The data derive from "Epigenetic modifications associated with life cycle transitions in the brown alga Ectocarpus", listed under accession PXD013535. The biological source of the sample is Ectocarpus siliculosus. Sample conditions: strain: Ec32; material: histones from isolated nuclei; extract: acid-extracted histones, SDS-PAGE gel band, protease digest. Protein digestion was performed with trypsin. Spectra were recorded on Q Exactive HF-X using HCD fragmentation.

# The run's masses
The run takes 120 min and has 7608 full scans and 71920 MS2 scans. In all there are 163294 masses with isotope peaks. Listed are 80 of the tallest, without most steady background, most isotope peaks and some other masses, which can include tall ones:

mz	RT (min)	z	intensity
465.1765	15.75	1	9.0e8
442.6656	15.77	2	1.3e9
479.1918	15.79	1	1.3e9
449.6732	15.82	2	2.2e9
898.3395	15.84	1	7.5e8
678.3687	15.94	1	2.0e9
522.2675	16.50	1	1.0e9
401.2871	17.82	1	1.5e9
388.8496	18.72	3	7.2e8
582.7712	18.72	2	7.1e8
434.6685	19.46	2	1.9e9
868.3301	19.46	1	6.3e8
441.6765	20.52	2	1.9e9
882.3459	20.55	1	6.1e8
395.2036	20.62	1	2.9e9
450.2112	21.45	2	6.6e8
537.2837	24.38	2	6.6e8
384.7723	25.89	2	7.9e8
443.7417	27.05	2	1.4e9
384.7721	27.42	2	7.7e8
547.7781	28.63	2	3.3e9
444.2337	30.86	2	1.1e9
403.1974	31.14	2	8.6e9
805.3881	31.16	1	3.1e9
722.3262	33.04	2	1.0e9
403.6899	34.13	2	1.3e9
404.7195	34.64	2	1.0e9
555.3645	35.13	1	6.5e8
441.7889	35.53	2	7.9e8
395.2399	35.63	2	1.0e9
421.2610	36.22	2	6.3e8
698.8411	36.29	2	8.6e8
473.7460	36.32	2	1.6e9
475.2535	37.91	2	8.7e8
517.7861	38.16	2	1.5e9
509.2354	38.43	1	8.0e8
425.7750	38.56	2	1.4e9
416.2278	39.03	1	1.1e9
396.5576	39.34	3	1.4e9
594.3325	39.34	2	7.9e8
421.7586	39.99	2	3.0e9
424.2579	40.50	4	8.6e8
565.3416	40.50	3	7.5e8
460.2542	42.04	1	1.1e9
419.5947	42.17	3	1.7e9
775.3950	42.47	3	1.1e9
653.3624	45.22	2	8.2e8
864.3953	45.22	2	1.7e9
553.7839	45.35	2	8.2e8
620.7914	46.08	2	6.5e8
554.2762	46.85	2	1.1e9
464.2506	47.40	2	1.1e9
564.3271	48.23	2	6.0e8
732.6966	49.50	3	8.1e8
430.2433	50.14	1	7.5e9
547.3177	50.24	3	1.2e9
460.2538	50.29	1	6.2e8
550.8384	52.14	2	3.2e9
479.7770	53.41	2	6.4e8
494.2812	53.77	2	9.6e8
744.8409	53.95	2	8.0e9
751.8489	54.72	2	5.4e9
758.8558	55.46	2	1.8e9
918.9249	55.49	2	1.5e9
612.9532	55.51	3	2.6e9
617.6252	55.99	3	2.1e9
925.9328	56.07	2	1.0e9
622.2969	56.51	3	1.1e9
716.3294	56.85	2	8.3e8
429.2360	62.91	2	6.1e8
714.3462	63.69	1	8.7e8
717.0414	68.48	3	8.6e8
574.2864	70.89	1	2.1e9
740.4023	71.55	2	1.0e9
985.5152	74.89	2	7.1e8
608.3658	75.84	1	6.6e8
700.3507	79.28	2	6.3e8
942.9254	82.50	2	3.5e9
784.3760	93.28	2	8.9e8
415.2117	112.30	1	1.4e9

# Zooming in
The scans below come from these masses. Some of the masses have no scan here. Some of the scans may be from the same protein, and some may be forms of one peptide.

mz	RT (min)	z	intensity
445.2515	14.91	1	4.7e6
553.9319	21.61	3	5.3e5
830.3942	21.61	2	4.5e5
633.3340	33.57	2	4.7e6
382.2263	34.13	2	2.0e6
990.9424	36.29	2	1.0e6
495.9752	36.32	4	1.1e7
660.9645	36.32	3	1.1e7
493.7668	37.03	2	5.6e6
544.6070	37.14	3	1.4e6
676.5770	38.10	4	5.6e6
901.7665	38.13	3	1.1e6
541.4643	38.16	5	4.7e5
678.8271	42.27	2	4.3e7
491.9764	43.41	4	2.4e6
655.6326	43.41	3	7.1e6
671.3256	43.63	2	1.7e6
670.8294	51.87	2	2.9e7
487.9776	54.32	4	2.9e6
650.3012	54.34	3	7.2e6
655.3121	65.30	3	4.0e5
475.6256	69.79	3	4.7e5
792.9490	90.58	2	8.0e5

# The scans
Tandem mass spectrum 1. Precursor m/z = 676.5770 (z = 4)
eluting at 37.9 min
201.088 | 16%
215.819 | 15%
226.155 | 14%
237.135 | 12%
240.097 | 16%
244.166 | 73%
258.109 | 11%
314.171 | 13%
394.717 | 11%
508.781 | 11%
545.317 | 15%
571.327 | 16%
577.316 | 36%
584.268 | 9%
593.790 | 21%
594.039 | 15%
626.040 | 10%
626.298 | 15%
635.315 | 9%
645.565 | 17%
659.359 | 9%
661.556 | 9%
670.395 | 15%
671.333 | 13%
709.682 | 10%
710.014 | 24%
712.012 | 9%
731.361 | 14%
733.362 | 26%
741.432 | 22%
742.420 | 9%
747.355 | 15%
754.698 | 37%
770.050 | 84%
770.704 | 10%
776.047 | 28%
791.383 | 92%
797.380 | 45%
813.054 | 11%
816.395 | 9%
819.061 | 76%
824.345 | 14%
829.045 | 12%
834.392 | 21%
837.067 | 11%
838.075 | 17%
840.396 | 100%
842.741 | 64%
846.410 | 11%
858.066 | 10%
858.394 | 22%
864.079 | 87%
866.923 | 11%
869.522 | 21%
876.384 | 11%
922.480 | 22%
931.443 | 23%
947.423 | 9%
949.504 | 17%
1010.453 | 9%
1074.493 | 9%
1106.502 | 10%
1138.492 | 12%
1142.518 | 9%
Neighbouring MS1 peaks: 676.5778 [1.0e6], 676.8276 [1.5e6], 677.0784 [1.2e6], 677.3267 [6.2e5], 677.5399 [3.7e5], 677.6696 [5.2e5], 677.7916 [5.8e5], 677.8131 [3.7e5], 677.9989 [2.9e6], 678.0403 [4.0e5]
Call: LAEQAERFDEM[Oxidation]VDHM[Oxidation]KAVAQQPK
How sure: secure
Protein: 14-3-3-like protein (1433:1, D7FN58)
Assigned peaks:
201.088 | 16% <?>
215.819 | 15% <?>
226.155 | 14% <y2-H2O>
237.135 | 12% <?>
240.097 | 16% <?>
244.166 | 73% <y2>
258.109 | 11% <?>
314.171 | 13% <b3>
394.717 | 11% <?>
508.781 | 11% <y9^2>
545.317 | 15% <y10-CH4SO^2>
571.327 | 16% <y5>
577.316 | 36% <y10^2>
584.268 | 9% <?>
593.790 | 21% <?>
594.039 | 15% <?>
626.040 | 10% <?>
626.298 | 15% <?>
635.315 | 9% <?>
645.565 | 17% <?>
659.359 | 9% <?>
661.556 | 9% <?>
670.395 | 15% <y6>
671.333 | 13% <?>
709.682 | 10% <?>
710.014 | 24% <?>
712.012 | 9% <?>
731.361 | 14% <?>
733.362 | 26% <?>
741.432 | 22% <y7>
742.420 | 9% <?>
747.355 | 15% <?>
754.698 | 37% <y19^3>
770.050 | 84% <?>
770.704 | 10% <?>
776.047 | 28% <?>
791.383 | 92% <?>
797.380 | 45% <y20^3>
813.054 | 11% <?>
816.395 | 9% <?>
819.061 | 76% <?>
824.345 | 14% <?>
829.045 | 12% <?>
834.392 | 21% <?>
837.067 | 11% <?>
838.075 | 17% <?>
840.396 | 100% <y21^3>
842.741 | 64% <?>
846.410 | 11% <?>
858.066 | 10% <?>
858.394 | 22% <?>
864.079 | 87% <y22^3>
866.923 | 11% <?>
869.522 | 21% <y8>
876.384 | 11% <?>
922.480 | 22% <?>
931.443 | 23% <?>
947.423 | 9% <?>
949.504 | 17% <?>
1010.453 | 9% <?>
1074.493 | 9% <?>
1106.502 | 10% <?>
1138.492 | 12% <?>
1142.518 | 9% <?>

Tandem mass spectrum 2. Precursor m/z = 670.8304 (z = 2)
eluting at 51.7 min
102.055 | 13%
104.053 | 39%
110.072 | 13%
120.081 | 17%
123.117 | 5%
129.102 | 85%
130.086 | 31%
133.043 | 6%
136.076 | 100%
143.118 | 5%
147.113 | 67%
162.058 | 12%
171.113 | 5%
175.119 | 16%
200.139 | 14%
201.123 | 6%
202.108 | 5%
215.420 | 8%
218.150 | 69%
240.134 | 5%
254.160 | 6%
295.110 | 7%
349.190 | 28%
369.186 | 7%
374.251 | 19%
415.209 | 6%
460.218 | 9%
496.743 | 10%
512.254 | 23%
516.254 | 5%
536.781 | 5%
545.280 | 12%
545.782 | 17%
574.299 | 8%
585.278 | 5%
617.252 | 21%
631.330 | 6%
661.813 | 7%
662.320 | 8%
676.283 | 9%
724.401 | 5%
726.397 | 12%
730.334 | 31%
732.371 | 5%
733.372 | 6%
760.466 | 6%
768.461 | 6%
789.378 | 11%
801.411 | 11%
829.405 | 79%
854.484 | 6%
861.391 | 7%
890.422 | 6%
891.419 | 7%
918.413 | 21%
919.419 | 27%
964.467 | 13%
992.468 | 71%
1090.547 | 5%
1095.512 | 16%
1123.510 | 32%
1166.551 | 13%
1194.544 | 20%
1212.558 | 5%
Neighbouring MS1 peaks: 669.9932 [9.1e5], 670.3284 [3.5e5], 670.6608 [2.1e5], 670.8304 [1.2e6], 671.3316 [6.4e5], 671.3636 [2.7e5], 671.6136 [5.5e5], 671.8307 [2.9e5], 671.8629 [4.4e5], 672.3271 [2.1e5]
Call: [Acetyl]-TSRDDLVYMAK
How sure: secure
Protein: 14-3-3-like protein (1433:1, D7FN58)
Assigned peaks:
102.055 | 13% <?>
104.053 | 39% <imm. M>
110.072 | 13% <?>
120.081 | 17% <?>
123.117 | 5% <?>
129.102 | 85% <y1-H2O>
130.086 | 31% <y1-NH3>
133.043 | 6% <?>
136.076 | 100% <imm. Y>
143.118 | 5% <?>
147.113 | 67% <y1>
162.058 | 12% <?>
171.113 | 5% <?>
175.119 | 16% <?>
200.139 | 14% <y2-H2O>
201.123 | 6% <y2-NH3>
202.108 | 5% <?>
215.420 | 8% <?>
218.150 | 69% <y2>
240.134 | 5% <?>
254.160 | 6% <?>
295.110 | 7% <internal YM>
349.190 | 28% <y3>
369.186 | 7% <b3-H2O>
374.251 | 19% <?>
415.209 | 6% <b7^2>
460.218 | 9% <?>
496.743 | 10% <b8^2>
512.254 | 23% <y4>
516.254 | 5% <?>
536.781 | 5% <?>
545.280 | 12% <?>
545.782 | 17% <?>
574.299 | 8% <?>
585.278 | 5% <?>
617.252 | 21% <b5>
631.330 | 6% <?>
661.813 | 7% <?>
662.320 | 8% <prec-NH3^2>
676.283 | 9% <?>
724.401 | 5% <y6>
726.397 | 12% <?>
730.334 | 31% <b6>
732.371 | 5% <?>
733.372 | 6% <?>
760.466 | 6% <?>
768.461 | 6% <?>
789.378 | 11% <?>
801.411 | 11% <a7>
829.405 | 79% <b7>
854.484 | 6% <?>
861.391 | 7% <?>
890.422 | 6% <?>
891.419 | 7% <?>
918.413 | 21% <?>
919.419 | 27% <?>
964.467 | 13% <a8>
992.468 | 71% <b8>
1090.547 | 5% <?>
1095.512 | 16% <a9>
1123.510 | 32% <b9>
1166.551 | 13% <a10>
1194.544 | 20% <b10>
1212.558 | 5% <?>

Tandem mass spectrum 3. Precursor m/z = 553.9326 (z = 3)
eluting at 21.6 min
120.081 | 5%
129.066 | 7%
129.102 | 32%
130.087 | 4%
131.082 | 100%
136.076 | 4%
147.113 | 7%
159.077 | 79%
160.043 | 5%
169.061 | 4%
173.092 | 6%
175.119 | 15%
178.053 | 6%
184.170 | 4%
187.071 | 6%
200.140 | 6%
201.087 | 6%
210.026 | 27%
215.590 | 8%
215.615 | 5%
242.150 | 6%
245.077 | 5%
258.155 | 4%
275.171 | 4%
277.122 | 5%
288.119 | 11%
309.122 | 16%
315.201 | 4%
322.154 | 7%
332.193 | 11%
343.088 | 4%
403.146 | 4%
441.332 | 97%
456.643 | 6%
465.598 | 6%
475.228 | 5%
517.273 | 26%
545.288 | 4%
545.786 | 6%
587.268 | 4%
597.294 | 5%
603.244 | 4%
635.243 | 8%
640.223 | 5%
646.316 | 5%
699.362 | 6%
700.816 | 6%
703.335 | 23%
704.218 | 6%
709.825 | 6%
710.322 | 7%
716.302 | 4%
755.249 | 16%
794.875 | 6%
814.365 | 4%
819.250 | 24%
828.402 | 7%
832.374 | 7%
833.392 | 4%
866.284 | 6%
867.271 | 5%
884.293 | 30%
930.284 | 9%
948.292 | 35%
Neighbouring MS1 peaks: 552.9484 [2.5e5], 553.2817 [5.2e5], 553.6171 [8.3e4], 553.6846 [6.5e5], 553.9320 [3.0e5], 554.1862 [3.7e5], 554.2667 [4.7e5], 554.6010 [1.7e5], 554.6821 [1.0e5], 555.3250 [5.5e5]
Call: AGLAKEEEEGEGQGGAK
How sure: secure
Protein: Aquarius intron-binding protein similar to aquarius (Aqr, D7FMQ9)
Assigned peaks:
120.081 | 5% <?>
129.066 | 7% <b2>
129.102 | 32% <y1-H2O>
130.087 | 4% <y1-NH3>
131.082 | 100% <?>
136.076 | 4% <?>
147.113 | 7% <y1>
159.077 | 79% <?>
160.043 | 5% <?>
169.061 | 4% <?>
173.092 | 6% <?>
175.119 | 15% <?>
178.053 | 6% <?>
184.170 | 4% <?>
187.071 | 6% <?>
200.140 | 6% <y2-H2O>
201.087 | 6% <?>
210.026 | 27% <?>
215.590 | 8% <?>
215.615 | 5% <?>
242.150 | 6% <b3>
245.077 | 5% <?>
258.155 | 4% <?>
275.171 | 4% <y3>
277.122 | 5% <?>
288.119 | 11% <?>
309.122 | 16% <?>
315.201 | 4% <?>
322.154 | 7% <?>
332.193 | 11% <y4>
343.088 | 4% <?>
403.146 | 4% <?>
441.332 | 97% <?>
456.643 | 6% <?>
465.598 | 6% <?>
475.228 | 5% <?>
517.273 | 26% <y6>
545.288 | 4% <?>
545.786 | 6% <?>
587.268 | 4% <?>
597.294 | 5% <?>
603.244 | 4% <?>
635.243 | 8% <?>
640.223 | 5% <?>
646.316 | 5% <y7>
699.362 | 6% <b7>
700.816 | 6% <y14-H2O^2>
703.335 | 23% <y8>
704.218 | 6% <?>
709.825 | 6% <y14^2>
710.322 | 7% <y14^2 M+1>
716.302 | 4% <?>
755.249 | 16% <?>
794.875 | 6% <y16^2>
814.365 | 4% <y9-H2O>
819.250 | 24% <?>
828.402 | 7% <b8>
832.374 | 7% <y9>
833.392 | 4% <?>
866.284 | 6% <?>
867.271 | 5% <?>
884.293 | 30% <?>
930.284 | 9% <?>
948.292 | 35% <?>

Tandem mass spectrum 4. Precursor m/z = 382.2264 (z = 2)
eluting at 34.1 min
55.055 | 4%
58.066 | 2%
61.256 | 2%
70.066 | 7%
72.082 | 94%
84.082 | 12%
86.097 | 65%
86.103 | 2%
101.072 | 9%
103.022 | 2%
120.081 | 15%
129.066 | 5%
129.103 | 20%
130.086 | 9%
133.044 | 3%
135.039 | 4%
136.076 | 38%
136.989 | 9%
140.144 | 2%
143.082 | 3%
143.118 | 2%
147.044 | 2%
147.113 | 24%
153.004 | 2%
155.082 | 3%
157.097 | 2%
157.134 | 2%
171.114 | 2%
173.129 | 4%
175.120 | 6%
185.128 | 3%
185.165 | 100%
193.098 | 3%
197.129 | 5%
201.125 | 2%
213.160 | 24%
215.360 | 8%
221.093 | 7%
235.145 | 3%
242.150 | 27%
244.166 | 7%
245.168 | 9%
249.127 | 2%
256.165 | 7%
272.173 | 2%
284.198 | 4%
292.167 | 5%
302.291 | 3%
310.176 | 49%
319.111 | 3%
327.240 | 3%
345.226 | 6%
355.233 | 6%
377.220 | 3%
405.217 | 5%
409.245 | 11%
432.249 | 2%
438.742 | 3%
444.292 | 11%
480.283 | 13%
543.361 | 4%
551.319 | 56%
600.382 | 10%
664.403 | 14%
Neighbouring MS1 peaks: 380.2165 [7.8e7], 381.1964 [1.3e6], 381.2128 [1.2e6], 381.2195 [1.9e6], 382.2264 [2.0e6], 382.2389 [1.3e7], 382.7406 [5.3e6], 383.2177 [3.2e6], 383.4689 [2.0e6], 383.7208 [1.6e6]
Call: YGVVAVR
How sure: favoured
Protein: Aquarius intron-binding protein similar to aquarius (Aqr, D7FMQ9), if the peptide is right
Assigned peaks:
55.055 | 4% <?>
58.066 | 2% <?>
61.256 | 2% <?>
70.066 | 7% <?>
72.082 | 94% <imm. V>
84.082 | 12% <?>
86.097 | 65% <?>
86.103 | 2% <?>
101.072 | 9% <?>
103.022 | 2% <?>
120.081 | 15% <?>
129.066 | 5% <?>
129.103 | 20% <?>
130.086 | 9% <?>
133.044 | 3% <?>
135.039 | 4% <?>
136.076 | 38% <imm. Y>
136.989 | 9% <?>
140.144 | 2% <?>
143.082 | 3% <?>
143.118 | 2% <?>
147.044 | 2% <?>
147.113 | 24% <?>
153.004 | 2% <?>
155.082 | 3% <?>
157.097 | 2% <?>
157.134 | 2% <?>
171.114 | 2% <?>
173.129 | 4% <?>
175.120 | 6% <y1>
185.128 | 3% <?>
185.165 | 100% <?>
193.098 | 3% <a2>
197.129 | 5% <?>
201.125 | 2% <?>
213.160 | 24% <?>
215.360 | 8% <?>
221.093 | 7% <b2>
235.145 | 3% <?>
242.150 | 27% <?>
244.166 | 7% <?>
245.168 | 9% <?>
249.127 | 2% <?>
256.165 | 7% <internal GVV>
272.173 | 2% <?>
284.198 | 4% <?>
292.167 | 5% <a3>
302.291 | 3% <?>
310.176 | 49% <?>
319.111 | 3% <?>
327.240 | 3% <?>
345.226 | 6% <y3>
355.233 | 6% <?>
377.220 | 3% <?>
405.217 | 5% <?>
409.245 | 11% <?>
432.249 | 2% <?>
438.742 | 3% <?>
444.292 | 11% <y4>
480.283 | 13% <?>
543.361 | 4% <y5>
551.319 | 56% <?>
600.382 | 10% <y6>
664.403 | 14% <?>
Probably mixed in: VLAAVYK, charge 2, m/z 382.24; its peaks: y1 147.11, b2 213.16, b3 284.20, y2 310.18, b4 355.23, y3 409.25, y4 480.28, y5 551.32, y6 664.40

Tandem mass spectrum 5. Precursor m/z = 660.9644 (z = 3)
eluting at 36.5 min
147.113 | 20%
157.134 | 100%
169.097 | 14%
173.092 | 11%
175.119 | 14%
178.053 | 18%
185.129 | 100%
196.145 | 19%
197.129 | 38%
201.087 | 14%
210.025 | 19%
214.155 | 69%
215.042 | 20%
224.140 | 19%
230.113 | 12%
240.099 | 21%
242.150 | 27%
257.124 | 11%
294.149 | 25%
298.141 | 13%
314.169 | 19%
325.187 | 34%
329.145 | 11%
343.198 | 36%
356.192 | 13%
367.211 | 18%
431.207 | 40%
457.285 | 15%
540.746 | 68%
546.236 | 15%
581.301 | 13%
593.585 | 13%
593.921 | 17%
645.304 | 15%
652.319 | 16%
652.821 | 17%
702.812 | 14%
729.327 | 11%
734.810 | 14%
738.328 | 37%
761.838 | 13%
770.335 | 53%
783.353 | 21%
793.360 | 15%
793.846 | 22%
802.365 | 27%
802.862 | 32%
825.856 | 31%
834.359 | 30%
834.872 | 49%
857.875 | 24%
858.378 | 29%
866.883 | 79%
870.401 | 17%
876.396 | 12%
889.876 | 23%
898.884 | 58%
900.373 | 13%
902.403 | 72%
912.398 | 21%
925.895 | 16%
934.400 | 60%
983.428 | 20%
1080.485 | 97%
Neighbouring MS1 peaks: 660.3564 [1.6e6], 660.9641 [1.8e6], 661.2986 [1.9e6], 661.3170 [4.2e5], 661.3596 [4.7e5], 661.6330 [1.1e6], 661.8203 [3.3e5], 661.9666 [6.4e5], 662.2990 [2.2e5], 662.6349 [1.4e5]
Call: LAEQAERFDEM[Oxidation]VDHM[Oxidation]K
How sure: secure
Protein: 14-3-3-like protein (1433:1, D7FN58)
Assigned peaks:
147.113 | 20% <y1>
157.134 | 100% <a2>
169.097 | 14% <?>
173.092 | 11% <?>
175.119 | 14% <?>
178.053 | 18% <?>
185.129 | 100% <b2>
196.145 | 19% <?>
197.129 | 38% <?>
201.087 | 14% <?>
210.025 | 19% <?>
214.155 | 69% <?>
215.042 | 20% <?>
224.140 | 19% <?>
230.113 | 12% <?>
240.099 | 21% <?>
242.150 | 27% <?>
257.124 | 11% <?>
294.149 | 25% <y2>
298.141 | 13% <?>
314.169 | 19% <b3>
325.187 | 34% <?>
329.145 | 11% <internal AEQ>
343.198 | 36% <?>
356.192 | 13% <?>
367.211 | 18% <y3-CH4SO>
431.207 | 40% <y3>
457.285 | 15% <?>
540.746 | 68% <?>
546.236 | 15% <y4>
581.301 | 13% <y5-CH4SO>
593.585 | 13% <?>
593.921 | 17% <?>
645.304 | 15% <y5>
652.319 | 16% <?>
652.821 | 17% <?>
702.812 | 14% <y11-CH4SO^2>
729.327 | 11% <?>
734.810 | 14% <y11^2>
738.328 | 37% <?>
761.838 | 13% <?>
770.335 | 53% <y12^2>
783.353 | 21% <?>
793.360 | 15% <?>
793.846 | 22% <?>
802.365 | 27% <y13-CH4SO^2>
802.862 | 32% <y13-CH4SO^2 M+1>
825.856 | 31% <y13-NH3^2>
834.359 | 30% <y13^2>
834.872 | 49% <?>
857.875 | 24% <?>
858.378 | 29% <?>
866.883 | 79% <y14-CH4SO^2>
870.401 | 17% <?>
876.396 | 12% <?>
889.876 | 23% <y14-H2O^2>
898.884 | 58% <y14^2>
900.373 | 13% <?>
902.403 | 72% <y15-CH4SO^2>
912.398 | 21% <?>
925.895 | 16% <y15-NH3^2>
934.400 | 60% <y15^2>
983.428 | 20% <?>
1080.485 | 97% <?>

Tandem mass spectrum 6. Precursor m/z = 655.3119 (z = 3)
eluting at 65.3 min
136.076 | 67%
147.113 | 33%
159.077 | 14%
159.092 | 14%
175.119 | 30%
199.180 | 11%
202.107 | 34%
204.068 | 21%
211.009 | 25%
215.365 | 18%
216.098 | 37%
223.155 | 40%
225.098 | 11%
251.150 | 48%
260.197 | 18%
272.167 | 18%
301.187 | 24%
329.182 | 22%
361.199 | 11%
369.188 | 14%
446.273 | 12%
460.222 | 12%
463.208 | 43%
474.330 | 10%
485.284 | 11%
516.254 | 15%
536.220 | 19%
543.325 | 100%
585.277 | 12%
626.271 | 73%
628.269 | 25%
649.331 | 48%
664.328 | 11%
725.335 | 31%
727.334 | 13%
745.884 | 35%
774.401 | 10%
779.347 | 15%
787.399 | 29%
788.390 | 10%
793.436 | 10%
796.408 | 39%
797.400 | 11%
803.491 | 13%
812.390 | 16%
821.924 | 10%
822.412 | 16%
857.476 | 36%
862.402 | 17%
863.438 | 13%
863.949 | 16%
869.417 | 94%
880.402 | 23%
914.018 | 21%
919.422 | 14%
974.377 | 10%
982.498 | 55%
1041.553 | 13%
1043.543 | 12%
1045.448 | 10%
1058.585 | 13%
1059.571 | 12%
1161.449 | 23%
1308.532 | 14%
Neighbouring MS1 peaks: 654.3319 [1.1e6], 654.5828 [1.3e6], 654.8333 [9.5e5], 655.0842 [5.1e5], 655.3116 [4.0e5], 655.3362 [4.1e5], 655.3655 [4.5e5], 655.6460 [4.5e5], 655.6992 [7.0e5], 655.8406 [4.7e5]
Call: SGM[Oxidation]ERYEYEFLPSLAR
How sure: favoured
Protein: Aquarius intron-binding protein similar to aquarius (Aqr, D7FMQ9), if the peptide is right
Assigned peaks:
136.076 | 67% <imm. Y>
147.113 | 33% <?>
159.077 | 14% <?>
159.092 | 14% <?>
175.119 | 30% <y1>
199.180 | 11% <?>
202.107 | 34% <?>
204.068 | 21% <?>
211.009 | 25% <?>
215.365 | 18% <?>
216.098 | 37% <?>
223.155 | 40% <?>
225.098 | 11% <?>
251.150 | 48% <?>
260.197 | 18% <?>
272.167 | 18% <y5^2>
301.187 | 24% <?>
329.182 | 22% <?>
361.199 | 11% <?>
369.188 | 14% <?>
446.273 | 12% <y4>
460.222 | 12% <?>
463.208 | 43% <?>
474.330 | 10% <?>
485.284 | 11% <?>
516.254 | 15% <?>
536.220 | 19% <?>
543.325 | 100% <y5>
585.277 | 12% <?>
626.271 | 73% <?>
628.269 | 25% <?>
649.331 | 48% <?>
664.328 | 11% <?>
725.335 | 31% <?>
727.334 | 13% <?>
745.884 | 35% <?>
774.401 | 10% <?>
779.347 | 15% <?>
787.399 | 29% <?>
788.390 | 10% <?>
793.436 | 10% <?>
796.408 | 39% <?>
797.400 | 11% <?>
803.491 | 13% <?>
812.390 | 16% <?>
821.924 | 10% <?>
822.412 | 16% <?>
857.476 | 36% <?>
862.402 | 17% <?>
863.438 | 13% <?>
863.949 | 16% <?>
869.417 | 94% <?>
880.402 | 23% <?>
914.018 | 21% <?>
919.422 | 14% <?>
974.377 | 10% <?>
982.498 | 55% <?>
1041.553 | 13% <?>
1043.543 | 12% <?>
1045.448 | 10% <?>
1058.585 | 13% <?>
1059.571 | 12% <?>
1161.449 | 23% <b9>
1308.532 | 14% <b10>
Probably mixed in: SAGLLGYPETFR, charge 2, m/z 655.84; its peaks: b2 159.08, b3 216.10, b4 329.18, y5 649.33, y6 812.39, y7 869.42, y8 982.50

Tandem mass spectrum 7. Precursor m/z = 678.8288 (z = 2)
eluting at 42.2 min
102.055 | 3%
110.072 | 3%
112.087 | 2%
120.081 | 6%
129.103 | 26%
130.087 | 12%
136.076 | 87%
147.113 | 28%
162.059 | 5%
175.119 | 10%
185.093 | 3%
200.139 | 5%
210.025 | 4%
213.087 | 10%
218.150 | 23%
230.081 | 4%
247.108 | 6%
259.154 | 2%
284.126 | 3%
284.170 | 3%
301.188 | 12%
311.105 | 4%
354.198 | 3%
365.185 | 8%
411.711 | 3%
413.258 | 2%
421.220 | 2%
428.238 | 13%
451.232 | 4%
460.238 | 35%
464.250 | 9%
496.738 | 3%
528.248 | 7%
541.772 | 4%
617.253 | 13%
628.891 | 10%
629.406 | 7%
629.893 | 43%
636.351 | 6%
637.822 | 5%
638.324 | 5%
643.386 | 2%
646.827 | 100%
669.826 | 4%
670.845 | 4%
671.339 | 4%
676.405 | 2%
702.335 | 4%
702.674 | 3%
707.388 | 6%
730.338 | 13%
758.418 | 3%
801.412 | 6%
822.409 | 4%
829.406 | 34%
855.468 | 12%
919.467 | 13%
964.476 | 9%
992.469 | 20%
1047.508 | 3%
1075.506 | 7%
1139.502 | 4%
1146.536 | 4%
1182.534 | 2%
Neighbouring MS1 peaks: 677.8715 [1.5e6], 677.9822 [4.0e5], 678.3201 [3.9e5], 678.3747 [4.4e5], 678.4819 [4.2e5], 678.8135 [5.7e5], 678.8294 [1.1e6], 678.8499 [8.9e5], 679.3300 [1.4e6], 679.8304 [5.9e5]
Relative to scan 2, the neutral mass is about 16.00 Da heavier. Recurring here: scan 2's b5, b6, b7, b8, b8^2, y1 and y2. Shifted by that mass: scan 2's b9 to 1139.50, y3 to 365.19, y4 to 528.25.
Call: [Acetyl]-TSRDDLVYM[Oxidation]AK
How sure: secure
Protein: 14-3-3-like protein (1433:1, D7FN58)
Assigned peaks:
102.055 | 3% <?>
110.072 | 3% <?>
112.087 | 2% <imm. R-NH3>
120.081 | 6% <?>
129.103 | 26% <y1-H2O>
130.087 | 12% <y1-NH3>
136.076 | 87% <imm. Y>
147.113 | 28% <y1>
162.059 | 5% <?>
175.119 | 10% <?>
185.093 | 3% <?>
200.139 | 5% <y2-H2O>
210.025 | 4% <?>
213.087 | 10% <b2-H2O>
218.150 | 23% <y2>
230.081 | 4% <?>
247.108 | 6% <?>
259.154 | 2% <?>
284.126 | 3% <?>
284.170 | 3% <?>
301.188 | 12% <y3-CH4SO>
311.105 | 4% <?>
354.198 | 3% <?>
365.185 | 8% <y3>
411.711 | 3% <?>
413.258 | 2% <?>
421.220 | 2% <?>
428.238 | 13% <?>
451.232 | 4% <?>
460.238 | 35% <?>
464.250 | 9% <y4-CH4SO>
496.738 | 3% <b8^2>
528.248 | 7% <y4>
541.772 | 4% <?>
617.253 | 13% <b5>
628.891 | 10% <?>
629.406 | 7% <?>
629.893 | 43% <?>
636.351 | 6% <?>
637.822 | 5% <?>
638.324 | 5% <?>
643.386 | 2% <?>
646.827 | 100% <prec-CH4SO^2>
669.826 | 4% <prec-H2O^2>
670.845 | 4% <?>
671.339 | 4% <?>
676.405 | 2% <y6-CH4SO>
702.335 | 4% <?>
702.674 | 3% <?>
707.388 | 6% <?>
730.338 | 13% <b6>
758.418 | 3% <?>
801.412 | 6% <a7>
822.409 | 4% <?>
829.406 | 34% <b7>
855.468 | 12% <?>
919.467 | 13% <?>
964.476 | 9% <a8>
992.469 | 20% <b8>
1047.508 | 3% <?>
1075.506 | 7% <b9-CH4SO>
1139.502 | 4% <b9>
1146.536 | 4% <b10-CH4SO>
1182.534 | 2% <?>

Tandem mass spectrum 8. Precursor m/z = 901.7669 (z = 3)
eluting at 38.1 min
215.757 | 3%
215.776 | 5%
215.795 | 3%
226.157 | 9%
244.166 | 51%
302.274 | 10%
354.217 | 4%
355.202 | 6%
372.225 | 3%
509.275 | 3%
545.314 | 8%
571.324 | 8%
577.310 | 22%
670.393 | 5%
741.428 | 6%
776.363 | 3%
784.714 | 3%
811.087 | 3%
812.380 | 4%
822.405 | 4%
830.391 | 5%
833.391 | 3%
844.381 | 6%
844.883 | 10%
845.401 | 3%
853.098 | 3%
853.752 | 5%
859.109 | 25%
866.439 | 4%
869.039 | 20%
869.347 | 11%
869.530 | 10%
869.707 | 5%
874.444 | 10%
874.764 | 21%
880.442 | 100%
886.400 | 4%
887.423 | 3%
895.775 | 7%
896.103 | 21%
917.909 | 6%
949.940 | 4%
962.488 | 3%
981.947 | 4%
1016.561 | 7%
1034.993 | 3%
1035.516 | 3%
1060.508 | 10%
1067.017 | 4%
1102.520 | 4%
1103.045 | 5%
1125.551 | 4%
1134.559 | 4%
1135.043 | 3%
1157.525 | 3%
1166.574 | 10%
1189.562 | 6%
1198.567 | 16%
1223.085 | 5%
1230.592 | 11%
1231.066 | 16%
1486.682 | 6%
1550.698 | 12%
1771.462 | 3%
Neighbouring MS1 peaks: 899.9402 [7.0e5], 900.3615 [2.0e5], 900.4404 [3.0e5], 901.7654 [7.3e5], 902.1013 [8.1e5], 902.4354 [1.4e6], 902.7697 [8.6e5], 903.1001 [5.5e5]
Same neutral mass as scan 1, at another charge and at about the same time. Recurring here: scan 1's y2, y5, y6, y7, y8 and y10^2.
Call: LAEQAERFDEM[Oxidation]VDHM[Oxidation]KAVAQQPK
How sure: secure
Protein: 14-3-3-like protein (1433:1, D7FN58)
Assigned peaks:
215.757 | 3% <?>
215.776 | 5% <?>
215.795 | 3% <?>
226.157 | 9% <y2-H2O>
244.166 | 51% <y2>
302.274 | 10% <?>
354.217 | 4% <y3-H2O>
355.202 | 6% <y3-NH3>
372.225 | 3% <y3>
509.275 | 3% <?>
545.314 | 8% <y10-CH4SO^2>
571.324 | 8% <y5>
577.310 | 22% <y10^2>
670.393 | 5% <y6>
741.428 | 6% <y7>
776.363 | 3% <?>
784.714 | 3% <?>
811.087 | 3% <?>
812.380 | 4% <?>
822.405 | 4% <y14^2>
830.391 | 5% <?>
833.391 | 3% <?>
844.381 | 6% <b14^2>
844.883 | 10% <b14^2 M+1>
845.401 | 3% <?>
853.098 | 3% <?>
853.752 | 5% <?>
859.109 | 25% <?>
866.439 | 4% <?>
869.039 | 20% <?>
869.347 | 11% <?>
869.530 | 10% <y8>
869.707 | 5% <?>
874.444 | 10% <?>
874.764 | 21% <?>
880.442 | 100% <prec-CH4SO^3>
886.400 | 4% <?>
887.423 | 3% <?>
895.775 | 7% <prec-H2O^3>
896.103 | 21% <prec-NH3^3>
917.909 | 6% <b15^2>
949.940 | 4% <?>
962.488 | 3% <?>
981.947 | 4% <b16^2>
1016.561 | 7% <y9>
1034.993 | 3% <?>
1035.516 | 3% <?>
1060.508 | 10% <b9>
1067.017 | 4% <b18^2>
1102.520 | 4% <b19^2>
1103.045 | 5% <?>
1125.551 | 4% <?>
1134.559 | 4% <?>
1135.043 | 3% <?>
1157.525 | 3% <b20-H2O^2>
1166.574 | 10% <?>
1189.562 | 6% <b10>
1198.567 | 16% <?>
1223.085 | 5% <?>
1230.592 | 11% <b21^2>
1231.066 | 16% <?>
1486.682 | 6% <?>
1550.698 | 12% <b13>
1771.462 | 3% <?>

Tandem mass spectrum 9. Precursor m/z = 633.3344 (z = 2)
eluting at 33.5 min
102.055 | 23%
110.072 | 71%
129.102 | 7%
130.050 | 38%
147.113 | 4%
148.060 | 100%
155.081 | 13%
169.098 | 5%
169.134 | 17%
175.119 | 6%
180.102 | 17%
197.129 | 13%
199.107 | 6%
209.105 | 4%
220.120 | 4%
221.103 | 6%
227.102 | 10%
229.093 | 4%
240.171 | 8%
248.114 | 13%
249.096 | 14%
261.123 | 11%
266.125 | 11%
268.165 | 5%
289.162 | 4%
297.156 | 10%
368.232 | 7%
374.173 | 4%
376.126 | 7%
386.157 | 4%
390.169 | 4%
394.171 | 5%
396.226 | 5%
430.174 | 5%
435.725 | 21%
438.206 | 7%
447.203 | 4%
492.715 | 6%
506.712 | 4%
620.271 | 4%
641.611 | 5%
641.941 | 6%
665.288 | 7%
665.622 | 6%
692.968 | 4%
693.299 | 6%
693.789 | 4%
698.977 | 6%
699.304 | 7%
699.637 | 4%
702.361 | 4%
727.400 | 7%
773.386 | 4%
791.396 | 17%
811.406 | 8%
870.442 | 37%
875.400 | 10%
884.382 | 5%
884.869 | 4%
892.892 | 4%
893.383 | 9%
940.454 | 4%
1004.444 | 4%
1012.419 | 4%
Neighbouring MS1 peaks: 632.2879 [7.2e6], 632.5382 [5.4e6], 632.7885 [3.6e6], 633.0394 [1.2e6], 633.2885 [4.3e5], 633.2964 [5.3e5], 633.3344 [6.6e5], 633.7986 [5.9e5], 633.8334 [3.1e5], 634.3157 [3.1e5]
Call: AGAPVPAGAAAAGER
How sure: probable
Protein: Aquarius intron-binding protein similar to aquarius (Aqr, D7FMQ9)
Assigned peaks:
102.055 | 23% <imm. E>
110.072 | 71% <?>
129.102 | 7% <?>
130.050 | 38% <?>
147.113 | 4% <?>
148.060 | 100% <?>
155.081 | 13% <?>
169.098 | 5% <?>
169.134 | 17% <?>
175.119 | 6% <y1>
180.102 | 17% <?>
197.129 | 13% <?>
199.107 | 6% <?>
209.105 | 4% <?>
220.120 | 4% <?>
221.103 | 6% <?>
227.102 | 10% <?>
229.093 | 4% <?>
240.171 | 8% <?>
248.114 | 13% <?>
249.096 | 14% <?>
261.123 | 11% <?>
266.125 | 11% <?>
268.165 | 5% <?>
289.162 | 4% <?>
297.156 | 10% <b4>
368.232 | 7% <a5>
374.173 | 4% <?>
376.126 | 7% <?>
386.157 | 4% <?>
390.169 | 4% <?>
394.171 | 5% <?>
396.226 | 5% <b5>
430.174 | 5% <?>
435.725 | 21% <y10^2>
438.206 | 7% <?>
447.203 | 4% <?>
492.715 | 6% <?>
506.712 | 4% <?>
620.271 | 4% <?>
641.611 | 5% <?>
641.941 | 6% <?>
665.288 | 7% <?>
665.622 | 6% <?>
692.968 | 4% <?>
693.299 | 6% <?>
693.789 | 4% <?>
698.977 | 6% <?>
699.304 | 7% <?>
699.637 | 4% <?>
702.361 | 4% <y8>
727.400 | 7% <?>
773.386 | 4% <y9>
791.396 | 17% <?>
811.406 | 8% <?>
870.442 | 37% <y10>
875.400 | 10% <?>
884.382 | 5% <?>
884.869 | 4% <?>
892.892 | 4% <?>
893.383 | 9% <?>
940.454 | 4% <?>
1004.444 | 4% <?>
1012.419 | 4% <?>

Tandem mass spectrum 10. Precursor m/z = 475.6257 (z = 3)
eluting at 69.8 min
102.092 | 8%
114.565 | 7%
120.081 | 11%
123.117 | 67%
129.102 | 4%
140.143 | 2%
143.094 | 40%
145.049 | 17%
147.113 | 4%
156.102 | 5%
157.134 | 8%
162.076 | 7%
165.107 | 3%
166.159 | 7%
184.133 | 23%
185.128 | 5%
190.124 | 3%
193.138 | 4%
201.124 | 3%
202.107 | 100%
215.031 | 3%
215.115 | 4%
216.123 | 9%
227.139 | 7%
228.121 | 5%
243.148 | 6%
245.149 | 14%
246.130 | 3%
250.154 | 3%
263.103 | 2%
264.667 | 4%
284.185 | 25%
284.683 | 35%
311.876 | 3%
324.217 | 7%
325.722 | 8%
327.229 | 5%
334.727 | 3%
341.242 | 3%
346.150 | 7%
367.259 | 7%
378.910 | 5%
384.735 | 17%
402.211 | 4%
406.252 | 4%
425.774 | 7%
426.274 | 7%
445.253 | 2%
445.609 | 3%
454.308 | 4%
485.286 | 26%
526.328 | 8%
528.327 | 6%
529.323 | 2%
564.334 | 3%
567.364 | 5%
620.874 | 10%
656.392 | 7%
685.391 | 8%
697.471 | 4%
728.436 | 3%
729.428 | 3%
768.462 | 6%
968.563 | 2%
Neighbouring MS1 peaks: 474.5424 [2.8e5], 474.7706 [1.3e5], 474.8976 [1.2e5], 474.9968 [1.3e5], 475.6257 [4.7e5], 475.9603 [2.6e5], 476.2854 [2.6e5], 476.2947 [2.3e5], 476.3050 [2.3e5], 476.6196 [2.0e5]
Call: LALELRPFPQLK
How sure: favoured
Protein: Aquarius intron-binding protein similar to aquarius (Aqr, D7FMQ9), if the peptide is right
Assigned peaks:
102.092 | 8% <?>
114.565 | 7% <?>
120.081 | 11% <imm. F>
123.117 | 67% <?>
129.102 | 4% <y1-H2O>
140.143 | 2% <?>
143.094 | 40% <?>
145.049 | 17% <?>
147.113 | 4% <y1>
156.102 | 5% <?>
157.134 | 8% <a2>
162.076 | 7% <?>
165.107 | 3% <?>
166.159 | 7% <?>
184.133 | 23% <?>
185.128 | 5% <b2>
190.124 | 3% <?>
193.138 | 4% <?>
201.124 | 3% <?>
202.107 | 100% <?>
215.031 | 3% <?>
215.115 | 4% <?>
216.123 | 9% <?>
227.139 | 7% <?>
228.121 | 5% <?>
243.148 | 6% <?>
245.149 | 14% <?>
246.130 | 3% <?>
250.154 | 3% <?>
263.103 | 2% <?>
264.667 | 4% <?>
284.185 | 25% <?>
284.683 | 35% <?>
311.876 | 3% <?>
324.217 | 7% <?>
325.722 | 8% <?>
327.229 | 5% <?>
334.727 | 3% <?>
341.242 | 3% <?>
346.150 | 7% <?>
367.259 | 7% <?>
378.910 | 5% <?>
384.735 | 17% <?>
402.211 | 4% <?>
406.252 | 4% <?>
425.774 | 7% <?>
426.274 | 7% <?>
445.253 | 2% <?>
445.609 | 3% <?>
454.308 | 4% <?>
485.286 | 26% <?>
526.328 | 8% <?>
528.327 | 6% <?>
529.323 | 2% <?>
564.334 | 3% <y9^2>
567.364 | 5% <?>
620.874 | 10% <y10^2>
656.392 | 7% <y11^2>
685.391 | 8% <?>
697.471 | 4% <?>
728.436 | 3% <?>
729.428 | 3% <y6>
768.462 | 6% <?>
968.563 | 2% <?>

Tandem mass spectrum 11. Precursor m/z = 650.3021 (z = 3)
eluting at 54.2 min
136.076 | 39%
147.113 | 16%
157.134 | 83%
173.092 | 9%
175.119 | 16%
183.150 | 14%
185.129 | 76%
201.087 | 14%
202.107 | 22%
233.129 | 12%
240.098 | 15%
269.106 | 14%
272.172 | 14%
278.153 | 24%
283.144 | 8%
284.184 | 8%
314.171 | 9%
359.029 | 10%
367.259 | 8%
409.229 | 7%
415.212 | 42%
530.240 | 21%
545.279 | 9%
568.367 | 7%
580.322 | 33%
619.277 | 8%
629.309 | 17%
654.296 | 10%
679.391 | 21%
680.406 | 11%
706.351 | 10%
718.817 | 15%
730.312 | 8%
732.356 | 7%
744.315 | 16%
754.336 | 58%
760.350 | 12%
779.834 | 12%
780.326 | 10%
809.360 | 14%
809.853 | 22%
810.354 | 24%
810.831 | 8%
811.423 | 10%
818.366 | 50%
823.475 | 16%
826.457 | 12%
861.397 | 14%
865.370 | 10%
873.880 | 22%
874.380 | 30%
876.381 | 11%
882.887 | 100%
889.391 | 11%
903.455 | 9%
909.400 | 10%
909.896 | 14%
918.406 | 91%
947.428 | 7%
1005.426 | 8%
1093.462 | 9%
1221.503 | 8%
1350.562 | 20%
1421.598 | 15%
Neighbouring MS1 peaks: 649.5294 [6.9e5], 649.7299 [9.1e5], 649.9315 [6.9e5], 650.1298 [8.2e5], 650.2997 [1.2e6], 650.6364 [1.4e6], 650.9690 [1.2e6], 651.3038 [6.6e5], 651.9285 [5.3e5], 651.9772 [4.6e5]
Against scan 5, this peptide measures about 31.99 Da lighter. The peaks in common include that scan's b2, b3 and y1. Shifted by that mass, divided by the ion's charge: that scan's y11^2 to 718.82, y12^2 to 754.34, y13^2 to 818.37, y14^2 to 882.89, y15^2 to 918.41.
Call: LAEQAERFDEMVDHMK
How sure: secure
Protein: 14-3-3-like protein (1433:1, D7FN58)
Assigned peaks:
136.076 | 39% <?>
147.113 | 16% <y1>
157.134 | 83% <a2>
173.092 | 9% <internal AE-CO>
175.119 | 16% <?>
183.150 | 14% <?>
185.129 | 76% <b2>
201.087 | 14% <internal AE>
202.107 | 22% <?>
233.129 | 12% <?>
240.098 | 15% <?>
269.106 | 14% <internal HM>
272.172 | 14% <?>
278.153 | 24% <y2>
283.144 | 8% <?>
284.184 | 8% <?>
314.171 | 9% <b3>
359.029 | 10% <?>
367.259 | 8% <?>
409.229 | 7% <?>
415.212 | 42% <y3>
530.240 | 21% <y4>
545.279 | 9% <?>
568.367 | 7% <?>
580.322 | 33% <?>
619.277 | 8% <?>
629.309 | 17% <y5>
654.296 | 10% <y10^2>
679.391 | 21% <?>
680.406 | 11% <?>
706.351 | 10% <?>
718.817 | 15% <y11^2>
730.312 | 8% <?>
732.356 | 7% <?>
744.315 | 16% <?>
754.336 | 58% <y12^2>
760.350 | 12% <y6>
779.834 | 12% <?>
780.326 | 10% <?>
809.360 | 14% <y13-H2O^2>
809.853 | 22% <y13-NH3^2>
810.354 | 24% <y13-NH3^2 M+1>
810.831 | 8% <?>
811.423 | 10% <?>
818.366 | 50% <y13^2>
823.475 | 16% <?>
826.457 | 12% <?>
861.397 | 14% <?>
865.370 | 10% <?>
873.880 | 22% <y14-H2O^2>
874.380 | 30% <y14-NH3^2>
876.381 | 11% <?>
882.887 | 100% <y14^2>
889.391 | 11% <y7>
903.455 | 9% <?>
909.400 | 10% <y15-H2O^2>
909.896 | 14% <y15-NH3^2>
918.406 | 91% <y15^2>
947.428 | 7% <?>
1005.426 | 8% <?>
1093.462 | 9% <?>
1221.503 | 8% <?>
1350.562 | 20% <?>
1421.598 | 15% <?>

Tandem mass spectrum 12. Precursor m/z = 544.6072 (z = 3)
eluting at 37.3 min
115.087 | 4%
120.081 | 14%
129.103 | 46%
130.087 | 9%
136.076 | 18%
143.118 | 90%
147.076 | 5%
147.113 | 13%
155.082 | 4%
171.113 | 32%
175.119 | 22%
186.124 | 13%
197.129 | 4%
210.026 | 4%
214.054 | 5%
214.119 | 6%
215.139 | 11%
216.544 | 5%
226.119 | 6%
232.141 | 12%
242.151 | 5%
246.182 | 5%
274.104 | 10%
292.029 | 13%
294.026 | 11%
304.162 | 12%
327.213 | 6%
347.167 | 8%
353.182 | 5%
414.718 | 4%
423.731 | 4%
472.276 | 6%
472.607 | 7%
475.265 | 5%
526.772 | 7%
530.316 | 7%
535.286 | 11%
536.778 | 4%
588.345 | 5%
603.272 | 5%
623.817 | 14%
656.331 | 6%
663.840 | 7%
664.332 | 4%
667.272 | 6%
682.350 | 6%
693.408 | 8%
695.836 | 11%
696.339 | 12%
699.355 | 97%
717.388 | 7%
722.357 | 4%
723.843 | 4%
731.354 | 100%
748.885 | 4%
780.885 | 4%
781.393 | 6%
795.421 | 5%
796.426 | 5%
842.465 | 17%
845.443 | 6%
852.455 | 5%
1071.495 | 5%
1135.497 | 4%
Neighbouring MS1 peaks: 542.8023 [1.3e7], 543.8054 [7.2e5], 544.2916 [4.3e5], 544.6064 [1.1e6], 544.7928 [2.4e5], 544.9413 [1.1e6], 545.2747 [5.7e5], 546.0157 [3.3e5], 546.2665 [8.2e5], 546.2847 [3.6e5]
Call: AVAVRPEELSM[Oxidation]EER
How sure: secure
Protein: a variant or close relative of 14-3-3-like protein (1433:1, D7FN58)
Assigned peaks:
115.087 | 4% <?>
120.081 | 14% <?>
129.103 | 46% <?>
130.087 | 9% <?>
136.076 | 18% <?>
143.118 | 90% <a2>
147.076 | 5% <?>
147.113 | 13% <?>
155.082 | 4% <?>
171.113 | 32% <b2>
175.119 | 22% <y1>
186.124 | 13% <?>
197.129 | 4% <?>
210.026 | 4% <?>
214.054 | 5% <?>
214.119 | 6% <?>
215.139 | 11% <?>
216.544 | 5% <?>
226.119 | 6% <?>
232.141 | 12% <?>
242.151 | 5% <b3>
246.182 | 5% <?>
274.104 | 10% <?>
292.029 | 13% <?>
294.026 | 11% <?>
304.162 | 12% <y2>
327.213 | 6% <internal AVR>
347.167 | 8% <?>
353.182 | 5% <?>
414.718 | 4% <?>
423.731 | 4% <?>
472.276 | 6% <?>
472.607 | 7% <?>
475.265 | 5% <?>
526.772 | 7% <?>
530.316 | 7% <?>
535.286 | 11% <?>
536.778 | 4% <?>
588.345 | 5% <?>
603.272 | 5% <y5-CH4SO>
623.817 | 14% <?>
656.331 | 6% <?>
663.840 | 7% <y11-CH4SO^2>
664.332 | 4% <?>
667.272 | 6% <y5>
682.350 | 6% <?>
693.408 | 8% <?>
695.836 | 11% <y11^2>
696.339 | 12% <y11^2 M+1>
699.355 | 97% <y12-CH4SO^2>
717.388 | 7% <?>
722.357 | 4% <y12-H2O^2>
723.843 | 4% <?>
731.354 | 100% <y12^2>
748.885 | 4% <y13-CH4SO^2>
780.885 | 4% <y13^2>
781.393 | 6% <y13^2 M+1>
795.421 | 5% <?>
796.426 | 5% <?>
842.465 | 17% <?>
845.443 | 6% <?>
852.455 | 5% <b8>
1071.495 | 5% <y9-CH4SO>
1135.497 | 4% <y9>

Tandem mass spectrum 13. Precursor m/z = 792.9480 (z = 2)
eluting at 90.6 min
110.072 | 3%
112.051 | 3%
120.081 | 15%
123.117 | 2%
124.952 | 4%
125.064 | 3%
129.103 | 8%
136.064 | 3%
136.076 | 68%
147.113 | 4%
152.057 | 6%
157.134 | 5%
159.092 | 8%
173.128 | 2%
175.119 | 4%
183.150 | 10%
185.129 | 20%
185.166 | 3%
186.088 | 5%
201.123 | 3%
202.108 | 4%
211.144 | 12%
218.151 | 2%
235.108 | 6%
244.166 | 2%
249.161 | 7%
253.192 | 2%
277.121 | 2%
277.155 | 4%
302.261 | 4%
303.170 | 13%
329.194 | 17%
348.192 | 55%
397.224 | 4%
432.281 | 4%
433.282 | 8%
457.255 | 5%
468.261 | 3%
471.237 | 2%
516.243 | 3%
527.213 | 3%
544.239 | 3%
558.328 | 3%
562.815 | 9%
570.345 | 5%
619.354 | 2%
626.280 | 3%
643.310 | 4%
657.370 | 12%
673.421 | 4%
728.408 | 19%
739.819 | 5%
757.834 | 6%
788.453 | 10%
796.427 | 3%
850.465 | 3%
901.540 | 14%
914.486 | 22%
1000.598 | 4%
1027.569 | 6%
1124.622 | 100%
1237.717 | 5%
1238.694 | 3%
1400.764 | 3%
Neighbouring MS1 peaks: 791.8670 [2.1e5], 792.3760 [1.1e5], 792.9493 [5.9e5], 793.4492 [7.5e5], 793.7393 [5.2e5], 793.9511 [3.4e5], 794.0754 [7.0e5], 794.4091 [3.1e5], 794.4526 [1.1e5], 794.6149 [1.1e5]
Call: LAYLPLWASLQPGR
How sure: secure
Protein: Aquarius intron-binding protein similar to aquarius (Aqr, D7FMQ9)
Assigned peaks:
110.072 | 3% <?>
112.051 | 3% <?>
120.081 | 15% <?>
123.117 | 2% <?>
124.952 | 4% <?>
125.064 | 3% <?>
129.103 | 8% <?>
136.064 | 3% <?>
136.076 | 68% <imm. Y>
147.113 | 4% <?>
152.057 | 6% <?>
157.134 | 5% <a2>
159.092 | 8% <imm. W>
173.128 | 2% <internal SL-CO>
175.119 | 4% <y1>
183.150 | 10% <internal LP-CO>
185.129 | 20% <b2>
185.166 | 3% <?>
186.088 | 5% <?>
201.123 | 3% <internal SL>
202.108 | 4% <?>
211.144 | 12% <internal LP>
218.151 | 2% <?>
235.108 | 6% <internal AY>
244.166 | 2% <?>
249.161 | 7% <internal YL-CO>
253.192 | 2% <?>
277.121 | 2% <?>
277.155 | 4% <internal YL>
302.261 | 4% <?>
303.170 | 13% <?>
329.194 | 17% <y3>
348.192 | 55% <b3>
397.224 | 4% <internal PLW>
432.281 | 4% <?>
433.282 | 8% <?>
457.255 | 5% <y4>
468.261 | 3% <internal PLWA>
471.237 | 2% <?>
516.243 | 3% <?>
527.213 | 3% <?>
544.239 | 3% <?>
558.328 | 3% <b5>
562.815 | 9% <y10^2>
570.345 | 5% <?>
619.354 | 2% <y11^2>
626.280 | 3% <?>
643.310 | 4% <?>
657.370 | 12% <y6>
673.421 | 4% <?>
728.408 | 19% <y7>
739.819 | 5% <?>
757.834 | 6% <?>
788.453 | 10% <?>
796.427 | 3% <?>
850.465 | 3% <?>
901.540 | 14% <?>
914.486 | 22% <y8>
1000.598 | 4% <?>
1027.569 | 6% <y9>
1124.622 | 100% <y10>
1237.717 | 5% <y11>
1238.694 | 3% <b11-H2O>
1400.764 | 3% <y12>

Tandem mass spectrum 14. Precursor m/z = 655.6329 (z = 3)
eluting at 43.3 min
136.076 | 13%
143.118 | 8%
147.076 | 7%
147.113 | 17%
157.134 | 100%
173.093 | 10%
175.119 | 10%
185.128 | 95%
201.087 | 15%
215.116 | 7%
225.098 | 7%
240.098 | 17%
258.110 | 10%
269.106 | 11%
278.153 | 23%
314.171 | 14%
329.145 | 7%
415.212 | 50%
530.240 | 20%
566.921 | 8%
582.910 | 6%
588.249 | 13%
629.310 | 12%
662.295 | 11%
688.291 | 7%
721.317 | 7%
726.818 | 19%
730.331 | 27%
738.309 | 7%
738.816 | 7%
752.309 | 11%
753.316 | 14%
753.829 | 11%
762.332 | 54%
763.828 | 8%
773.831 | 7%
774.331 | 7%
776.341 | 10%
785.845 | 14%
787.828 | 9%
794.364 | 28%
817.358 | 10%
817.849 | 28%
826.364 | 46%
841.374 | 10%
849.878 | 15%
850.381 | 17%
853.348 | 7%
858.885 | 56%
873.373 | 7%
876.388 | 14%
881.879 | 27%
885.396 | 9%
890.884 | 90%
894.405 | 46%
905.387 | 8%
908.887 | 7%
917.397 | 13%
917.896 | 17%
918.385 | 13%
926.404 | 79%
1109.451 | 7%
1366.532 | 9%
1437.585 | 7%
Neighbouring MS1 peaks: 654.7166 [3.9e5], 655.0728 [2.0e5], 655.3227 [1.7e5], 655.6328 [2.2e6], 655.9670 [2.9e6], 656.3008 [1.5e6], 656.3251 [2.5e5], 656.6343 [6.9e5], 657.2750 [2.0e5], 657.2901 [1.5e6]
Relative to scan 5, this peptide measures about 15.99 Da lighter. The peaks in common include scan 5's b2, b3 and y1. Shifted by that mass, divided by the ion's charge: scan 5's y2 to 278.15, y3 to 415.21, y4 to 530.24, y5 to 629.31, y11^2 to 726.82.
Call: LAEQAERFDEM[Oxidation]VDHMK
How sure: secure
Protein: 14-3-3-like protein (1433:1, D7FN58)
Assigned peaks:
136.076 | 13% <?>
143.118 | 8% <?>
147.076 | 7% <?>
147.113 | 17% <y1>
157.134 | 100% <a2>
173.093 | 10% <internal AE-CO>
175.119 | 10% <?>
185.128 | 95% <b2>
201.087 | 15% <internal AE>
215.116 | 7% <?>
225.098 | 7% <?>
240.098 | 17% <internal EQ-H2O>
258.110 | 10% <internal EQ>
269.106 | 11% <internal HM>
278.153 | 23% <y2>
314.171 | 14% <b3>
329.145 | 7% <internal AEQ>
415.212 | 50% <y3>
530.240 | 20% <y4>
566.921 | 8% <?>
582.910 | 6% <?>
588.249 | 13% <?>
629.310 | 12% <y5>
662.295 | 11% <y10^2>
688.291 | 7% <?>
721.317 | 7% <?>
726.818 | 19% <y11^2>
730.331 | 27% <y12-CH4SO^2>
738.309 | 7% <?>
738.816 | 7% <?>
752.309 | 11% <?>
753.316 | 14% <?>
753.829 | 11% <y12-NH3^2>
762.332 | 54% <y12^2>
763.828 | 8% <?>
773.831 | 7% <?>
774.331 | 7% <?>
776.341 | 10% <y6>
785.845 | 14% <?>
787.828 | 9% <?>
794.364 | 28% <y13-CH4SO^2>
817.358 | 10% <y13-H2O^2>
817.849 | 28% <y13-NH3^2>
826.364 | 46% <y13^2>
841.374 | 10% <?>
849.878 | 15% <?>
850.381 | 17% <?>
853.348 | 7% <?>
858.885 | 56% <y14-CH4SO^2>
873.373 | 7% <?>
876.388 | 14% <?>
881.879 | 27% <y14-H2O^2>
885.396 | 9% <?>
890.884 | 90% <y14^2>
894.405 | 46% <y15-CH4SO^2>
905.387 | 8% <y7>
908.887 | 7% <?>
917.397 | 13% <y15-H2O^2>
917.896 | 17% <y15-NH3^2>
918.385 | 13% <?>
926.404 | 79% <y15^2>
1109.451 | 7% <?>
1366.532 | 9% <?>
1437.585 | 7% <?>

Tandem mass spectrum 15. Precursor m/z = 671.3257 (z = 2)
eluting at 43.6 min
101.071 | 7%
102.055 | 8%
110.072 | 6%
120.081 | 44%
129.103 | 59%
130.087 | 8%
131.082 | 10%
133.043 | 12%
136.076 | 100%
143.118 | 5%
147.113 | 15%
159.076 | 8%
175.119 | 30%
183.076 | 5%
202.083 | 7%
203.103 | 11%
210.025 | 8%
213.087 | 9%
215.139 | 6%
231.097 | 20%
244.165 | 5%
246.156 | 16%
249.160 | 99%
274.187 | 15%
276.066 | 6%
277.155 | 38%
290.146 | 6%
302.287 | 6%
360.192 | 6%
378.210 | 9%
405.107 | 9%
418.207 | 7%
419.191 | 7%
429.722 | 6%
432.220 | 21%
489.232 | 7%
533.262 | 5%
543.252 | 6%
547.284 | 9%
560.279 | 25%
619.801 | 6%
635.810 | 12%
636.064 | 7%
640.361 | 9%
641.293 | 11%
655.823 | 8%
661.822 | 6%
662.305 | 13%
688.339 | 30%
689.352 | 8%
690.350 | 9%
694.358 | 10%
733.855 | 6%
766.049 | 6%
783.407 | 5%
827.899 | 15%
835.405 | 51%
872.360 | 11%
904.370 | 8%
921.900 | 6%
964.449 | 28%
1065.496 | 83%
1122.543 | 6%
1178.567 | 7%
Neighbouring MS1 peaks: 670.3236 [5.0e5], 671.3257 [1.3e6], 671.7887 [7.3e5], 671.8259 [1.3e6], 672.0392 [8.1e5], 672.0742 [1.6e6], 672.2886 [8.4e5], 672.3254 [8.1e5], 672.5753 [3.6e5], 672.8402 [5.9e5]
Call: YLTEFQQGEAR
How sure: secure
Protein: a variant or close relative of 14-3-3-like protein (1433:1, D7FN58)
Assigned peaks:
101.071 | 7% <imm. Q>
102.055 | 8% <imm. E>
110.072 | 6% <?>
120.081 | 44% <imm. F>
129.103 | 59% <?>
130.087 | 8% <?>
131.082 | 10% <?>
133.043 | 12% <?>
136.076 | 100% <imm. Y>
143.118 | 5% <?>
147.113 | 15% <?>
159.076 | 8% <?>
175.119 | 30% <y1>
183.076 | 5% <?>
202.083 | 7% <?>
203.103 | 11% <internal TE-CO>
210.025 | 8% <?>
213.087 | 9% <internal TE-H2O>
215.139 | 6% <internal LT>
231.097 | 20% <internal TE>
244.165 | 5% <?>
246.156 | 16% <y2>
249.160 | 99% <a2>
274.187 | 15% <?>
276.066 | 6% <?>
277.155 | 38% <b2>
290.146 | 6% <?>
302.287 | 6% <?>
360.192 | 6% <b3-H2O>
378.210 | 9% <?>
405.107 | 9% <?>
418.207 | 7% <y7^2>
419.191 | 7% <?>
429.722 | 6% <?>
432.220 | 21% <y4>
489.232 | 7% <b4-H2O>
533.262 | 5% <?>
543.252 | 6% <y5-NH3>
547.284 | 9% <?>
560.279 | 25% <y5>
619.801 | 6% <?>
635.810 | 12% <?>
636.064 | 7% <?>
640.361 | 9% <?>
641.293 | 11% <?>
655.823 | 8% <?>
661.822 | 6% <?>
662.305 | 13% <?>
688.339 | 30% <y6>
689.352 | 8% <?>
690.350 | 9% <?>
694.358 | 10% <?>
733.855 | 6% <?>
766.049 | 6% <?>
783.407 | 5% <?>
827.899 | 15% <?>
835.405 | 51% <y7>
872.360 | 11% <?>
904.370 | 8% <?>
921.900 | 6% <?>
964.449 | 28% <y8>
1065.496 | 83% <y9>
1122.543 | 6% <?>
1178.567 | 7% <?>

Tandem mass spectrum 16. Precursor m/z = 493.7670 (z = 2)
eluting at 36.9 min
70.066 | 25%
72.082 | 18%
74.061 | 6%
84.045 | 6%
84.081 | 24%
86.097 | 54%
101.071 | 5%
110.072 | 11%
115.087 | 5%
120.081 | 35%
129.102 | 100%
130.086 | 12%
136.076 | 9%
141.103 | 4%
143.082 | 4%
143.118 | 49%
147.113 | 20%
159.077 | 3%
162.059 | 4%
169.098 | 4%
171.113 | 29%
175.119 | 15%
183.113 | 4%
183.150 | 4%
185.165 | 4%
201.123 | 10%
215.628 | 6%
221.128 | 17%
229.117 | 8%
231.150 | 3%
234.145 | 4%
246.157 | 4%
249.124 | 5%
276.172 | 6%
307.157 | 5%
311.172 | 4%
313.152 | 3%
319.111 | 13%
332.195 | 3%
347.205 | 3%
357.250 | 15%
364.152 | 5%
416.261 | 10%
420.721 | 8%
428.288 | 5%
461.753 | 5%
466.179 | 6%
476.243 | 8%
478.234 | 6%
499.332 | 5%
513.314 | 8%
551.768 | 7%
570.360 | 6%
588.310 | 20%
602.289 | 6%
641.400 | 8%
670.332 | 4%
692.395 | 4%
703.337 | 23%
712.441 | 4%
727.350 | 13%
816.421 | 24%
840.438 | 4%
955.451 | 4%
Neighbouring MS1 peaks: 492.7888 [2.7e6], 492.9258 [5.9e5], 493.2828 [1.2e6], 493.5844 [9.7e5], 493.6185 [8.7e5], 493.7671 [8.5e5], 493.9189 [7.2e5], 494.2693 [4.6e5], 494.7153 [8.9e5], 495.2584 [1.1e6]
Call: AVLDGDAVAR
How sure: secure
Protein: Solanesyl diphosphate synthase-like protein (SPPS, D7FMC2)
Assigned peaks:
70.066 | 25% <?>
72.082 | 18% <imm. V>
74.061 | 6% <?>
84.045 | 6% <?>
84.081 | 24% <?>
86.097 | 54% <imm. L/I>
101.071 | 5% <?>
110.072 | 11% <?>
115.087 | 5% <?>
120.081 | 35% <?>
129.102 | 100% <?>
130.086 | 12% <?>
136.076 | 9% <?>
141.103 | 4% <?>
143.082 | 4% <?>
143.118 | 49% <a2>
147.113 | 20% <?>
159.077 | 3% <?>
162.059 | 4% <?>
169.098 | 4% <?>
171.113 | 29% <b2>
175.119 | 15% <y1>
183.113 | 4% <?>
183.150 | 4% <?>
185.165 | 4% <?>
201.123 | 10% <?>
215.628 | 6% <?>
221.128 | 17% <?>
229.117 | 8% <?>
231.150 | 3% <?>
234.145 | 4% <?>
246.157 | 4% <y2>
249.124 | 5% <?>
276.172 | 6% <?>
307.157 | 5% <?>
311.172 | 4% <?>
313.152 | 3% <?>
319.111 | 13% <?>
332.195 | 3% <?>
347.205 | 3% <?>
357.250 | 15% <?>
364.152 | 5% <?>
416.261 | 10% <y4>
420.721 | 8% <?>
428.288 | 5% <?>
461.753 | 5% <?>
466.179 | 6% <?>
476.243 | 8% <?>
478.234 | 6% <?>
499.332 | 5% <?>
513.314 | 8% <?>
551.768 | 7% <?>
570.360 | 6% <?>
588.310 | 20% <y6>
602.289 | 6% <?>
641.400 | 8% <?>
670.332 | 4% <?>
692.395 | 4% <?>
703.337 | 23% <y7>
712.441 | 4% <?>
727.350 | 13% <?>
816.421 | 24% <y8>
840.438 | 4% <?>
955.451 | 4% <?>

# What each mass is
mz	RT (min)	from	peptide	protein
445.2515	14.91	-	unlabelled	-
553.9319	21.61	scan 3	AGLAKEEEEGEGQGGAK	Aqr
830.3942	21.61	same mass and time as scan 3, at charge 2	AGLAKEEEEGEGQGGAK	Aqr
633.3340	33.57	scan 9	AGAPVPAGAAAAGER	Aqr
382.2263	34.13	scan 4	YGVVAVR (uncertain)	Aqr, if the peptide is right
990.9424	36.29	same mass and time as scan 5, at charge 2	LAEQAERFDEM[Oxidation]VDHM[Oxidation]K	14-3-3-like protein (D7FN58)
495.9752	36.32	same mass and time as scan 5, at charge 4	LAEQAERFDEM[Oxidation]VDHM[Oxidation]K	14-3-3-like protein (D7FN58)
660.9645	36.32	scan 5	LAEQAERFDEM[Oxidation]VDHM[Oxidation]K	14-3-3-like protein (D7FN58)
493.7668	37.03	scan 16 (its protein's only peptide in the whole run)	AVLDGDAVAR	SPPS (rests on one peptide)
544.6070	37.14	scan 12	AVAVRPEELSM[Oxidation]EER	a variant or close relative of 14-3-3-like protein (D7FN58)
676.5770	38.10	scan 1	LAEQAERFDEM[Oxidation]VDHM[Oxidation]KAVAQQPK	14-3-3-like protein (D7FN58)
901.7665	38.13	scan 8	LAEQAERFDEM[Oxidation]VDHM[Oxidation]KAVAQQPK	14-3-3-like protein (D7FN58)
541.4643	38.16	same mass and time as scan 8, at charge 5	LAEQAERFDEM[Oxidation]VDHM[Oxidation]KAVAQQPK	14-3-3-like protein (D7FN58)
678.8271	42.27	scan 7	[Acetyl]-TSRDDLVYM[Oxidation]AK	14-3-3-like protein (D7FN58)
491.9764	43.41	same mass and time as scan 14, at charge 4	LAEQAERFDEM[Oxidation]VDHMK	14-3-3-like protein (D7FN58)
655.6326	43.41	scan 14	LAEQAERFDEM[Oxidation]VDHMK	14-3-3-like protein (D7FN58)
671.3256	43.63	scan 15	YLTEFQQGEAR	a variant or close relative of 14-3-3-like protein (D7FN58)
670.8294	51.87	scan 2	[Acetyl]-TSRDDLVYMAK	14-3-3-like protein (D7FN58)
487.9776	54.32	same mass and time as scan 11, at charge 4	LAEQAERFDEMVDHMK	14-3-3-like protein (D7FN58)
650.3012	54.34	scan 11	LAEQAERFDEMVDHMK	14-3-3-like protein (D7FN58)
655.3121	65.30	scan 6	SGM[Oxidation]ERYEYEFLPSLAR (uncertain)	Aqr, if the peptide is right
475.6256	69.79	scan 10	LALELRPFPQLK (uncertain)	Aqr, if the peptide is right
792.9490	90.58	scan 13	LAYLPLWASLQPGR	Aqr

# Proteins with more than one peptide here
- Scans 1, 2, 5, 7, 8, 11, 12, 14 and 15: 5 peptides of 14-3-3-like protein (1433:1, D7FN58) or of its close relatives.
- Scans 3, 9 and 13: 3 peptides of Aquarius intron-binding protein similar to aquarius (Aqr, D7FMQ9). These scans cover residues 298-312, 686-699 and 719-735 of its 2087 residues. Scans 4, 6 and 10 may belong here too.